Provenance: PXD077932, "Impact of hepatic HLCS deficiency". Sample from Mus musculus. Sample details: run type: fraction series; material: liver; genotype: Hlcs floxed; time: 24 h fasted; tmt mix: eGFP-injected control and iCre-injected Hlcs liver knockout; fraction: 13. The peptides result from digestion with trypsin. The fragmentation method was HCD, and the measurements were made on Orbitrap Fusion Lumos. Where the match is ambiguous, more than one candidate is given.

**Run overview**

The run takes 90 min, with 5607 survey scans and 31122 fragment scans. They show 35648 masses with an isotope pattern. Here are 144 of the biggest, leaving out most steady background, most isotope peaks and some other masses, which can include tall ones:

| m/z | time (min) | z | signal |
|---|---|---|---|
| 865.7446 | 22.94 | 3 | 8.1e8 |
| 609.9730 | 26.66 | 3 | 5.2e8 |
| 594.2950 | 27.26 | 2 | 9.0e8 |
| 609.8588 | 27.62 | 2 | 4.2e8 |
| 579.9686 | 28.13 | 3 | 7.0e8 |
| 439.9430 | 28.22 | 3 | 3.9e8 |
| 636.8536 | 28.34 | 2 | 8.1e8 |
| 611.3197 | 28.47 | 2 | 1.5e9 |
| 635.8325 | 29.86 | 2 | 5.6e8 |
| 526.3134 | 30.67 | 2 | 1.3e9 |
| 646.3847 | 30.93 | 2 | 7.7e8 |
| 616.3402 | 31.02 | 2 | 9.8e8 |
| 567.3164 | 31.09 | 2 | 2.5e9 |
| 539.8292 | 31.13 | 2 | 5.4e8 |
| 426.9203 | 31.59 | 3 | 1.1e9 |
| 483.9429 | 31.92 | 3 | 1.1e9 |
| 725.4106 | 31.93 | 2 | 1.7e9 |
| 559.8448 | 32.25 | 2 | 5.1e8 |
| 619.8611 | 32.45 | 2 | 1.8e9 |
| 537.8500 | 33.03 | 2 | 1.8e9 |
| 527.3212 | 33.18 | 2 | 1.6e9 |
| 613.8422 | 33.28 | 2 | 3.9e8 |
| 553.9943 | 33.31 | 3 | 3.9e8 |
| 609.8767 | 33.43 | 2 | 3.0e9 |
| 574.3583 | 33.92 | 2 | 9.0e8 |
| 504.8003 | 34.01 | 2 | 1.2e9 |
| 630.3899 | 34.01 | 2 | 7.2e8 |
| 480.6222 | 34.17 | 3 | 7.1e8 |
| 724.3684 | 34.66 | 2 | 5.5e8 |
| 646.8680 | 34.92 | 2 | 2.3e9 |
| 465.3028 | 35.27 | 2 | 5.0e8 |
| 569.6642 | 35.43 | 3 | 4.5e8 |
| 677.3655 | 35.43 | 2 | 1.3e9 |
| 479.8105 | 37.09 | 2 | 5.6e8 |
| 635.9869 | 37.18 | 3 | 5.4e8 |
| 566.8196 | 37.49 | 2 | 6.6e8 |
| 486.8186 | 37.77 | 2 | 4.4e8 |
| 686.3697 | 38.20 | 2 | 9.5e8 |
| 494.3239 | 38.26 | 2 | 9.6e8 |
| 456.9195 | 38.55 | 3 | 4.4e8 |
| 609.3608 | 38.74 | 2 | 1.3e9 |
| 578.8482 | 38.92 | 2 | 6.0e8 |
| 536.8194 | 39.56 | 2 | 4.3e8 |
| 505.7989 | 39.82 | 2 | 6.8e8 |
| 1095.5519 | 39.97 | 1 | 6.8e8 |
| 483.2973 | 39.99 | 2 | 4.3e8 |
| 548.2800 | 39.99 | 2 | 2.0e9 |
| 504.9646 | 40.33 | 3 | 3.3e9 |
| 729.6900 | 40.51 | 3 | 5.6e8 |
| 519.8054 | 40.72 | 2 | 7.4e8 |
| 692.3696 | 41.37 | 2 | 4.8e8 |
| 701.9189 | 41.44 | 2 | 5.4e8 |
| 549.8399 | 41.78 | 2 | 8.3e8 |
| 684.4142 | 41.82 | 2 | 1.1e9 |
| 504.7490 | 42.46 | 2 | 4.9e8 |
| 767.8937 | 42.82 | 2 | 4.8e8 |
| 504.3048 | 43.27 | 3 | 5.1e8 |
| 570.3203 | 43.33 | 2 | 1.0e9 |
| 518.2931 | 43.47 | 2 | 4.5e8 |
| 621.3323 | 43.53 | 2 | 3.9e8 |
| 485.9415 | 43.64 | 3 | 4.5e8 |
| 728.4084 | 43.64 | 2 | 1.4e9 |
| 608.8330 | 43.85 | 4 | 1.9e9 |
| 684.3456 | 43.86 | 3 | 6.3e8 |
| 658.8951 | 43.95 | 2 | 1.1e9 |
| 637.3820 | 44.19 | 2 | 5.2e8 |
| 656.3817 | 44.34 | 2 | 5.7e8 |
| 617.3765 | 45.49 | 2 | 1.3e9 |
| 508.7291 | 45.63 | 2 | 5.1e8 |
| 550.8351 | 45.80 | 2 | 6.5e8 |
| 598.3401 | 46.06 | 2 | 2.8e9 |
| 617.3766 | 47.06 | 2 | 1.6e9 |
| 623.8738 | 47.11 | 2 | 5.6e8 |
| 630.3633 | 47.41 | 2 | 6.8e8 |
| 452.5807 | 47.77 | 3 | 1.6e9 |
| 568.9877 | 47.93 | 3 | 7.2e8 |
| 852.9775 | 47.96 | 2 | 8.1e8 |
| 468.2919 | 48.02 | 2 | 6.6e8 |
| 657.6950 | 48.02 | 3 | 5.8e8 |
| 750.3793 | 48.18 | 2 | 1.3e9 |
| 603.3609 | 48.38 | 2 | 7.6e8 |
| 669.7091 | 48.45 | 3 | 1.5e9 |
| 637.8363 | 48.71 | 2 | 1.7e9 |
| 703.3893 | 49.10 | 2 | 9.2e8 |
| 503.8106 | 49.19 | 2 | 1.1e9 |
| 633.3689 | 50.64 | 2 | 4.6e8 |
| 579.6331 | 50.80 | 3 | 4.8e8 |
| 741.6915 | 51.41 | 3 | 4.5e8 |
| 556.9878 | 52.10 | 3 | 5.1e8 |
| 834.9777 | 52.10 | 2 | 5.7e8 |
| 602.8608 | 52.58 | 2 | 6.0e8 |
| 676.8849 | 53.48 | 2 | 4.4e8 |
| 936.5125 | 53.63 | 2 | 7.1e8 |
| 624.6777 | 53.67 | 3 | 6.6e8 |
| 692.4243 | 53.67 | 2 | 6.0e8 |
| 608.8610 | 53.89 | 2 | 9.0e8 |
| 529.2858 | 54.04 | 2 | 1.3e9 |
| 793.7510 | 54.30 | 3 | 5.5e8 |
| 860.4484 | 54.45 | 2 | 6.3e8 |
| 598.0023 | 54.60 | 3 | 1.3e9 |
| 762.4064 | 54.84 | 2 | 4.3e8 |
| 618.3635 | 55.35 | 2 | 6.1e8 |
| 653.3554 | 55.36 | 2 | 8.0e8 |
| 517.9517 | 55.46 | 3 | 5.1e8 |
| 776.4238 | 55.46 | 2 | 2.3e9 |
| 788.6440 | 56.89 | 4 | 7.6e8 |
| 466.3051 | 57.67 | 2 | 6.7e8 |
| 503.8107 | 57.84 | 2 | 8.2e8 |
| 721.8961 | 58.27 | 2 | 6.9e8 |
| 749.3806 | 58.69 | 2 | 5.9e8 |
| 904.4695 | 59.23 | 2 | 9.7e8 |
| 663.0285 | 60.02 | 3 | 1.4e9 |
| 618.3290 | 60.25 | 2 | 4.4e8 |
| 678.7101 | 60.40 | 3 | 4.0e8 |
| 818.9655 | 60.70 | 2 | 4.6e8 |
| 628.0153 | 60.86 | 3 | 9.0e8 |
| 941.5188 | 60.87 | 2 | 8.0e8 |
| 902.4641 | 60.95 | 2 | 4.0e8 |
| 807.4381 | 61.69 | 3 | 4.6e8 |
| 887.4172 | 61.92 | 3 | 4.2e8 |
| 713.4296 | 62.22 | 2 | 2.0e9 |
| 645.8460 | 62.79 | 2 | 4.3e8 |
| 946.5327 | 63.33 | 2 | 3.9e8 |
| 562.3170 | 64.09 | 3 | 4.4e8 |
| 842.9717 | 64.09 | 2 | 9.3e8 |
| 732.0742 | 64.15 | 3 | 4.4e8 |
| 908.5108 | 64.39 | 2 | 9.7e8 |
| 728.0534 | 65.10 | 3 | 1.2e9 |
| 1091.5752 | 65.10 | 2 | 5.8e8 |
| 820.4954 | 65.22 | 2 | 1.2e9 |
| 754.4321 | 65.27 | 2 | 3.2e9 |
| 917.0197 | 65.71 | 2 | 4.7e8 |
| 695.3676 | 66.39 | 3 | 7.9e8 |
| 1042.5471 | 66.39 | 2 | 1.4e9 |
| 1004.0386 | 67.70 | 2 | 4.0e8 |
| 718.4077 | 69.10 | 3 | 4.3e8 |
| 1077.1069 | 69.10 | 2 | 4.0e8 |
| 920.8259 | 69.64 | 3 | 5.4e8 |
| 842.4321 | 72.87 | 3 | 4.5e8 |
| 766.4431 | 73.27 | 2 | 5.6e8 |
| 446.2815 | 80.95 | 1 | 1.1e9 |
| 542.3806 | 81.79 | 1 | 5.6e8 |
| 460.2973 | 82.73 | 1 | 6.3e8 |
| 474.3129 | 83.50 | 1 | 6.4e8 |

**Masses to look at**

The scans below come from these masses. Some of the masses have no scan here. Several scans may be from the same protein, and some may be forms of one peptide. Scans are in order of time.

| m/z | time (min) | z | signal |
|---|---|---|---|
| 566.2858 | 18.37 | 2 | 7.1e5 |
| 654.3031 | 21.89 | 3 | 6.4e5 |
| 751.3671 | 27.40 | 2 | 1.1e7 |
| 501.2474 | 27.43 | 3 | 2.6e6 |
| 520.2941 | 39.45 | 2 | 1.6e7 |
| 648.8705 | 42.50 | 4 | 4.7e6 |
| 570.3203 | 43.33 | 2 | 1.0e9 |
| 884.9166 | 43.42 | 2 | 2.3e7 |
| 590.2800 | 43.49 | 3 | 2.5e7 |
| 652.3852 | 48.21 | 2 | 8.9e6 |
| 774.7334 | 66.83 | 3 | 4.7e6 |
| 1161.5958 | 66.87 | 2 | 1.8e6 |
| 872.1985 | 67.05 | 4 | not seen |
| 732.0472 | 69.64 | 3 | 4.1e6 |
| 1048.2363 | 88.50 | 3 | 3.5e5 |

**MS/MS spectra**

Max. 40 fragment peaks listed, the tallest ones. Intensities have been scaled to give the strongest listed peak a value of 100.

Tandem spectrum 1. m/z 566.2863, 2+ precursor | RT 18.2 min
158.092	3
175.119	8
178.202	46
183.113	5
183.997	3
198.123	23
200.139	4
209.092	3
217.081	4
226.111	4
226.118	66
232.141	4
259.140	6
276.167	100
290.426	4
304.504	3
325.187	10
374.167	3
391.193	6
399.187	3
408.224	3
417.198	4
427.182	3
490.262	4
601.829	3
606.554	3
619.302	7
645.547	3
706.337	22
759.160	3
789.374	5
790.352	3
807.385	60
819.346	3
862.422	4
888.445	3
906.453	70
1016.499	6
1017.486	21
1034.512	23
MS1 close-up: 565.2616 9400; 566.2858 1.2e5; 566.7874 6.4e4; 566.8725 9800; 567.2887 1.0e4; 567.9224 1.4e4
What each peak is: none
Call: not identified

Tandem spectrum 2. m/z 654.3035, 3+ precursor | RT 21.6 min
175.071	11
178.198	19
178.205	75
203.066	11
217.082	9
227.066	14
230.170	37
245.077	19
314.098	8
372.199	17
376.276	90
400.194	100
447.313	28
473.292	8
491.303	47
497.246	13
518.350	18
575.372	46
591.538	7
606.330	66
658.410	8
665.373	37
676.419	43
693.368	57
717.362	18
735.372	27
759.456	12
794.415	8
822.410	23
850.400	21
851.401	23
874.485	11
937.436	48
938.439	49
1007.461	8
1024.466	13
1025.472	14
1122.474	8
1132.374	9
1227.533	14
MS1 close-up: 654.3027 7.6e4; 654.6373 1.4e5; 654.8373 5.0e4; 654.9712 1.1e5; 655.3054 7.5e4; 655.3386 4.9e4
What each peak is: 175.07 int SS, 203.07 int DS, 217.08 int ED-CO, 227.07 int ED-H2O, 230.17 tag ion, 245.08 int ED, 372.20 a3, 376.28 y1, 400.19 b3, 473.29 y2-H2O, 491.30 y2, 497.25 b4, 606.33 y3, 665.37 a6, 693.37 b6, 717.36 y4-H2O, 735.37 y4, 794.42 a7, 822.41 b7, 850.40 y5, 851.40 y5 M+1, 937.44 b8, 938.44 b8 M+1, 1024.47 b9, 1025.47 b9 M+1
Call: RENPPVEDSSDEDDK[+229.1629]
Confidence: 0.99
Source protein: Dolichyl-diphosphooligosaccharide--protein glycosyltransferase subunit STT3B (Stt3b, Q3TDQ1)

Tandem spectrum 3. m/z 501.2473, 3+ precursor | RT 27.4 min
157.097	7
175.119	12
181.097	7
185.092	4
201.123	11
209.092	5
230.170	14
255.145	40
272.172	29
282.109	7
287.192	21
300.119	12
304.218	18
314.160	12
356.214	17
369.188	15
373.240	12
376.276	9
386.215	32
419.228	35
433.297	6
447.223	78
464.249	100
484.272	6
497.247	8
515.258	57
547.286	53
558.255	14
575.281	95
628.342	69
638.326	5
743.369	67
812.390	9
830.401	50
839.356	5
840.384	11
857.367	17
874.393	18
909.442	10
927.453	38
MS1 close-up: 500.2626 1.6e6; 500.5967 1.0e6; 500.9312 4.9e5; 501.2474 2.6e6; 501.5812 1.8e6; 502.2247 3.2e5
What each peak is: 157.10 int PS-CO, 175.12 y1, 185.09 int PS, 230.17 tag ion, 255.15 y2-NH3, 272.17 y2, 282.11 int PSD-H2O, 287.19 b1, 300.12 int PSD, 369.19 y3-NH3, 386.22 y3, 419.23 a2, 447.22 b2, 497.25 y4-H2O, 515.26 y4, 547.29 a3, 558.26 b3-NH3, 575.28 b3, 628.34 y5, 743.37 y6, 812.39 y7-H2O, 830.40 y7, 857.37 b6-NH3, 874.39 b6, 909.44 y8-H2O, 927.45 y8
Call: [+229.1629]-GC[+57.0215]QPSDIENPR
Confidence: 0.99
Source protein: Integrin beta-1 (Itgb1, P09055)

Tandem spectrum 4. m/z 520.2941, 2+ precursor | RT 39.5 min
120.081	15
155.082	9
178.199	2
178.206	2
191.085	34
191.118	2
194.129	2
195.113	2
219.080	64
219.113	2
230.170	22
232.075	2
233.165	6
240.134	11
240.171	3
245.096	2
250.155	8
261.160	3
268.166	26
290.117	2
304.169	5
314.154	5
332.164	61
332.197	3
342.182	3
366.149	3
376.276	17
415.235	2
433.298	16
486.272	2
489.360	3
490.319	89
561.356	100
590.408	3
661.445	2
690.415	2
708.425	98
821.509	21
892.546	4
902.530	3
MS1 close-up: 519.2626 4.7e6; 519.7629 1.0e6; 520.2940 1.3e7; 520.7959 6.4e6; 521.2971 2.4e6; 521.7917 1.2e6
What each peak is: 120.08 Imm-F, 155.08 b2-CH4SO, 191.09 a2, 191.12 int FA-CO, 219.08 b2, 219.11 int FA, 230.17 tag ion, 233.17 int LF-CO, 261.16 int LF, 268.17 b3-CH4SO, 304.17 a3, 314.15 b3-H2O, 332.16 b3, 332.20 int ALF, 376.28 y1, 415.24 b4-CH4SO, 433.30 y2, 486.27 b5-CH4SO, 490.32 y3, 561.36 y4, 708.43 y5, 821.51 y6, 892.55 y7
Call: M[+15.9949]ALFAGGK[+229.1629]
Confidence: 0.99
Source protein: Transmembrane emp24 domain-containing protein 4 (Tmed4, Q8R1V4)

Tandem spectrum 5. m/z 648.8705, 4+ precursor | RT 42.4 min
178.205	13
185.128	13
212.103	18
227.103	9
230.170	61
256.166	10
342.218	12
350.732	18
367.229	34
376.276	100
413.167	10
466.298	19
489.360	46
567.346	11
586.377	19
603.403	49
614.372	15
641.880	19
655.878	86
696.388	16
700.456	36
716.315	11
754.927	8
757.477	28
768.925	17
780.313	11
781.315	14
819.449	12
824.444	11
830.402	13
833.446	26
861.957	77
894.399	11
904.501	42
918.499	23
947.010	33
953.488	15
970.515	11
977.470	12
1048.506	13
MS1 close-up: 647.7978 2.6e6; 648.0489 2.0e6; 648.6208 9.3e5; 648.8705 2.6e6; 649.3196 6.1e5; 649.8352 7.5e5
What each peak is: 212.10 int PN, 227.10 int PE, 230.17 tag ion, 342.22 y4-NH3++, 350.73 y4++, 367.23 b1, 376.28 y1, 413.17 int PEEG, 466.30 b2, 489.36 y2, 567.35 b3, 586.38 y3-NH3, 603.40 y3, 655.88 b7++, 696.39 b4, 700.46 y4, 757.48 y5, 768.93 b9++, 824.44 b5, 833.45 b10++, 861.96 b11++, 918.50 b12++, 947.01 b13++, 953.49 b6
Call: [+229.1629]-HVTEQEK[+229.1629]PEEGLGPNIK[+229.1629]
Confidence: 0.99
Source protein: Dolichyl-diphosphooligosaccharide--protein glycosyltransferase subunit STT3B (Stt3b, Q3TDQ1)

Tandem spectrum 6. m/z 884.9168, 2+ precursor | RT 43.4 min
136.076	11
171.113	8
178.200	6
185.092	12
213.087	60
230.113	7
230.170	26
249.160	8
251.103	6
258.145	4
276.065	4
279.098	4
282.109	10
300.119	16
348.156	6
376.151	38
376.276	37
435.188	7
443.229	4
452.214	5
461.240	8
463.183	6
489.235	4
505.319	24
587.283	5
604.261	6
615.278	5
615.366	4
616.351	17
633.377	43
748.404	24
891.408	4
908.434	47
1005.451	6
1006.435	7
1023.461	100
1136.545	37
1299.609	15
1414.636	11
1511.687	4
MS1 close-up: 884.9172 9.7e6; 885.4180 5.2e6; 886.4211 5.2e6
What each peak is: 136.08 Imm-Y, 171.11 b2, 185.09 int SP, 213.09 int PD, 230.17 tag ion, 251.10 int DY-CO, 258.15 b3, 276.07 int DC[+57.0215], 279.10 int DY, 282.11 int SPD-H2O, 300.12 int SPD, 376.15 int PDY, 376.28 y1, 452.21 b5-H2O, 463.18 int SPDY, 489.24 int PDYI, 505.32 y2, 604.26 int PDYID, 615.28 b6-H2O, 615.37 y3-H2O, 616.35 y3-NH3, 633.38 y3, 748.40 y4, 891.41 y5-NH3, 908.43 y5, 1005.45 y6-H2O, 1006.44 y6-NH3, 1023.46 y6, 1136.55 y7, 1299.61 y8, 1414.64 y9, 1511.69 y10
Call: LGSPDYIDC[+57.0215]DQEK[+229.1629]
Confidence: 0.99
Source protein: 6-phosphofructo-2-kinase/fructose-2,6-bisphosphatase 1 (Pfkfb1, P70266)

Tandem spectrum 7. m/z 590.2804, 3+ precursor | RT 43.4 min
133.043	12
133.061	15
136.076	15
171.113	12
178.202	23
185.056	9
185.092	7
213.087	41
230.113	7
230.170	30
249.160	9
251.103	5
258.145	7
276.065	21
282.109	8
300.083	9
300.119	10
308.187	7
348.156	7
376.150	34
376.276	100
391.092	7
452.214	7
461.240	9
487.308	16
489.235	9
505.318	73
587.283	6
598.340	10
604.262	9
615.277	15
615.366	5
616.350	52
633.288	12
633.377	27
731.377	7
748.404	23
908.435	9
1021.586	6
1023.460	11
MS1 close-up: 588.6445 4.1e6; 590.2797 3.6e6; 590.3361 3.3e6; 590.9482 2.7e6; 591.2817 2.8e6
The same neutral mass as scan 6, at another charge and at about the same time. Recurring here: scan 6's b2, b3, y1, y2, y3, y4, y5 and y6.
What each peak is: 133.04 Imm-C(cam), 136.08 Imm-Y, 171.11 b2, 185.09 int SP, 213.09 int PD, 230.17 tag ion, 258.15 b3, 276.07 int DC[+57.0215], 282.11 int SPD-H2O, 300.12 int SPD, 308.19 y3-H2O++, 376.15 int PDY, 376.28 y1, 391.09 int DC[+57.0215]D, 452.21 b5-H2O, 487.31 y2-H2O, 489.24 int PDYI, 505.32 y2, 604.26 int PDYID, 615.28 b6-H2O, 615.37 y3-H2O, 616.35 y3-NH3, 633.29 b6, 633.38 y3, 731.38 y4-NH3, 748.40 y4, 908.44 y5, 1023.46 y6
Call: LGSPDYIDC[+57.0215]DQEK[+229.1629]
Confidence: 0.99
Source protein: 6-phosphofructo-2-kinase/fructose-2,6-bisphosphatase 1 (Pfkfb1, P70266)

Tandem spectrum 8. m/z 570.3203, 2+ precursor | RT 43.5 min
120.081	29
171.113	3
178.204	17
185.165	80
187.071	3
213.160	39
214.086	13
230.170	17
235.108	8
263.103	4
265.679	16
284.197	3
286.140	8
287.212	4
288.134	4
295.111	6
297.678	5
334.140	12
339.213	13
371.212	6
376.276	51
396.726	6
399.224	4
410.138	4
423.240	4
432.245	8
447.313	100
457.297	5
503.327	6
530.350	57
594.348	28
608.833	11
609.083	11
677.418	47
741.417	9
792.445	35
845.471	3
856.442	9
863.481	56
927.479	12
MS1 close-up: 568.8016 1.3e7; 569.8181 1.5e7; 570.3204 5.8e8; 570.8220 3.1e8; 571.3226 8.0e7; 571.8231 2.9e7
What each peak is: 120.08 Imm-F, 171.11 int VA, 185.17 a2, 187.07 int AD, 213.16 b2, 230.17 tag ion, 235.11 int DF-CO, 263.10 int DF, 284.20 b3, 286.14 int VAD, 295.11 int FM[+15.9949], 334.14 int ADF, 339.21 y4-CH4SO++, 371.21 y4++, 376.28 y1, 399.22 b4, 410.14 int DFM[+15.9949], 447.31 y2, 530.35 y3-CH4SO, 594.35 y3, 677.42 y4-CH4SO, 741.42 y4, 792.45 y5-CH4SO, 856.44 y5, 863.48 y6-CH4SO, 927.48 y6
Call: LVADFM[+15.9949]AK[+229.1629]
Confidence: 0.99
Source protein: Alcohol dehydrogenase 1 (Adh1, P00329)

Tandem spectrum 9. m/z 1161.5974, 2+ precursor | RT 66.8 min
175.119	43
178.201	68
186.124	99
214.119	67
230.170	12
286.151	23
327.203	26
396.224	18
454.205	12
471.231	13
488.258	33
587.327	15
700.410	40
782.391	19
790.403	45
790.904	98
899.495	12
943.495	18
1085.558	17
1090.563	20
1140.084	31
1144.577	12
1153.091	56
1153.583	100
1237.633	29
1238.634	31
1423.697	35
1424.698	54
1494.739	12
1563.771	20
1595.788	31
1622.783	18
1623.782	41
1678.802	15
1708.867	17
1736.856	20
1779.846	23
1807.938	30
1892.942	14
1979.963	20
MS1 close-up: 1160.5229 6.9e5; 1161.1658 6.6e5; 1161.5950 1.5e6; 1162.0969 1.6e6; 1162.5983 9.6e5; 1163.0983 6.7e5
What each peak is: 175.12 y1, 186.12 a2, 214.12 b2, 286.15 y2-NH3, 327.20 b3, 396.22 b4-H2O, 471.23 y4-NH3, 488.26 y4, 587.33 y5, 700.41 y6, 790.40 y13++, 899.50 b8, 943.50 y8, 1085.56 b10, 1090.56 y9, 1153.09 p-NH3++, 1153.58 p-NH3++ M+1, 1237.63 y10, 1238.63 y10 M+1, 1423.70 y12, 1424.70 y12 M+1, 1622.78 b14
Call: NVLSLTDRGEFFNELVGQQR
Confidence: 0.99
Source protein: Integrin beta-1 (Itgb1, P09055)

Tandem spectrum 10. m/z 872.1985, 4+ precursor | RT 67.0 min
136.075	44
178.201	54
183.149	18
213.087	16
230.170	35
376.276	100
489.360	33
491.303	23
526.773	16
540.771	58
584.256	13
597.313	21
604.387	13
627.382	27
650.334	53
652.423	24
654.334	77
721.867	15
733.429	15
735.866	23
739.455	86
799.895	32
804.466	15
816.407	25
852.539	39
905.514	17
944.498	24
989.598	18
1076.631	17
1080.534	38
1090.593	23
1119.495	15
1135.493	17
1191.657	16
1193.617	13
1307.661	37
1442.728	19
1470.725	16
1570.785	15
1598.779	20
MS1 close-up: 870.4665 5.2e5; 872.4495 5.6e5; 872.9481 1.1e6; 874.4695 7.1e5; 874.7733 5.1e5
What each peak is: 136.08 Imm-Y, 230.17 tag ion, 376.28 y1, 489.36 y2, 540.77 b6++, 584.26 int PLDEE, 597.31 b7++, 652.42 y3, 654.33 b8++, 735.87 b9++, 739.46 y4, 799.90 b10++, 852.54 y5, 944.50 y14++, 989.60 y6, 1076.63 y7, 1080.53 b6, 1191.66 y8, 1193.62 b7, 1307.66 b8, 1442.73 a9, 1470.73 b9, 1570.79 a10, 1598.78 b10
Call: [+229.1629]-RIEC[+57.0215]YEINYQPLDEELDSHLSYIK[+229.1629]
Confidence: 0.99
Source protein: 6-phosphofructo-2-kinase/fructose-2,6-bisphosphatase 1 (Pfkfb1, P70266)

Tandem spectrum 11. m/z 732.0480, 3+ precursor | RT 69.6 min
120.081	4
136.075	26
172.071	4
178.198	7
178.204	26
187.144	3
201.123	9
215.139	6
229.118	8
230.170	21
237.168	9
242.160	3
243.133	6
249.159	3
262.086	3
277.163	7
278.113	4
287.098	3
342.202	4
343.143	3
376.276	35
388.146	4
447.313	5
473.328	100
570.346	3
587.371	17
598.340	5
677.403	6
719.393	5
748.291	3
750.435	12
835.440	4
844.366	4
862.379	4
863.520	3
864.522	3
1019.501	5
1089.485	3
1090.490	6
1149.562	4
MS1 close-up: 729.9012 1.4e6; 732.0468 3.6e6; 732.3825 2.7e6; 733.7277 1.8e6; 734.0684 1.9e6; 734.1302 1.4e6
What each peak is: 136.08 Imm-Y, 172.07 b2, 187.14 int TL-CO, 201.12 int VT, 215.14 int TL, 229.12 int LD, 230.17 tag ion, 237.17 y2++, 243.13 int LE, 262.09 int TC[+57.0215], 278.11 int YN, 287.10 b3, 342.20 int LLD, 376.28 y1, 388.15 b4, 473.33 y2, 570.35 y3-NH3, 587.37 y3, 748.29 b7, 750.44 y4, 863.52 y5, 1089.49 b10
Call: NGDTC[+57.0215]VTLLDLELYNPK[+229.1629]
Confidence: 0.99
Source protein: Prolow-density lipoprotein receptor-related protein 1 (Lrp1, Q91ZX7)

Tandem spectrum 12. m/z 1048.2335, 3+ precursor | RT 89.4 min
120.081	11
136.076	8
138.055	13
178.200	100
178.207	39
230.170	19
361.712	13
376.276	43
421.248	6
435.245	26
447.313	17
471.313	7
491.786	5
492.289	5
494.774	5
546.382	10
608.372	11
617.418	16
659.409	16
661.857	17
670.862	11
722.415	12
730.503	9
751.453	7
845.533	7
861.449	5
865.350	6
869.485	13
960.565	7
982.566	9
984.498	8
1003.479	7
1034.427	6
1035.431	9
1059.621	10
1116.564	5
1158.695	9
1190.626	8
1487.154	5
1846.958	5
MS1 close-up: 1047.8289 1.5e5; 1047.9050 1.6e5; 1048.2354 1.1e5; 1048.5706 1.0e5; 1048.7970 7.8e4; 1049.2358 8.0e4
What each peak is: 120.08 Imm-F, 136.08 Imm-Y, 230.17 tag ion, 361.71 b4++, 376.28 y1, 435.25 b5++, 447.31 y2, 471.31 b2, 491.79 b6++, 492.29 b6++ M+1, 546.38 y3, 608.37 b3, 617.42 y4, 670.86 b10-H2O++, 722.42 b4, 730.50 y5, 845.53 y6, 869.49 b5, 960.57 y7, 982.57 b6, 984.50 b15-NH3++, 1059.62 y8, 1158.70 y9
Call: [+229.1629]-QIHNFISTSTFSQYTVVDDIAVAK[+229.1629]
Confidence: 0.99
Source protein: Alcohol dehydrogenase 1 (Adh1, P00329)

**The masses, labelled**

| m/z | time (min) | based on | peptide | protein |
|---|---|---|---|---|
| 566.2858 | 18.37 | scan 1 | unknown | - |
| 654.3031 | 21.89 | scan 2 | RENPPVEDSSDEDDK[+229.1629] | Stt3b |
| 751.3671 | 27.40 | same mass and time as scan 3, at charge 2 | [+229.1629]-GC[+57.0215]QPSDIENPR | Itgb1 |
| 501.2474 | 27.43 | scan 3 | [+229.1629]-GC[+57.0215]QPSDIENPR | Itgb1 |
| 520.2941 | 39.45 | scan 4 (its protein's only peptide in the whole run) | M[+15.9949]ALFAGGK[+229.1629] | Tmed4 (rests on one peptide) |
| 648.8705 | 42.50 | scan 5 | [+229.1629]-HVTEQEK[+229.1629]PEEGLGPNIK[+229.1629] | Stt3b |
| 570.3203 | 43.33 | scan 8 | LVADFM[+15.9949]AK[+229.1629] | Adh1 |
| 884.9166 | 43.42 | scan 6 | LGSPDYIDC[+57.0215]DQEK[+229.1629] | Pfkfb1 |
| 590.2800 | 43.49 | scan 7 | LGSPDYIDC[+57.0215]DQEK[+229.1629] | Pfkfb1 |
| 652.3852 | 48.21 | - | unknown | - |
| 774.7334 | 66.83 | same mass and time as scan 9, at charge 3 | NVLSLTDRGEFFNELVGQQR | Itgb1 |
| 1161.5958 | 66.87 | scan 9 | NVLSLTDRGEFFNELVGQQR | Itgb1 |
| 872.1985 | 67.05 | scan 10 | [+229.1629]-RIEC[+57.0215]YEINYQPLDEELDSHLSYIK[+229.1629] | Pfkfb1 |
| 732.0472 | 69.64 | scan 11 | NGDTC[+57.0215]VTLLDLELYNPK[+229.1629] | Lrp1 |
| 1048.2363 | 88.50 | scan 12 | [+229.1629]-QIHNFISTSTFSQYTVVDDIAVAK[+229.1629] | Adh1 |

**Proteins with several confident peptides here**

- Scans 2 and 5: 2 peptides of Dolichyl-diphosphooligosaccharide--protein glycosyltransferase subunit STT3B (Stt3b, Q3TDQ1). These scans cover residues 487-501 and 517-533 of its 823 residues.
- Scans 3 and 9: 2 peptides of Integrin beta-1 (Itgb1, P09055). These scans cover residues 74-84 and 221-240 of its 798 residues.
- Scans 6, 7 and 10: 2 peptides of 6-phosphofructo-2-kinase/fructose-2,6-bisphosphatase 1 (Pfkfb1, P70266). These scans cover residues 176-188 and 196-219 of its 471 residues.
- Scans 8 and 12: 2 peptides of Alcohol dehydrogenase 1 (Adh1, P00329). These scans cover residues 137-160 and 332-339 of its 375 residues.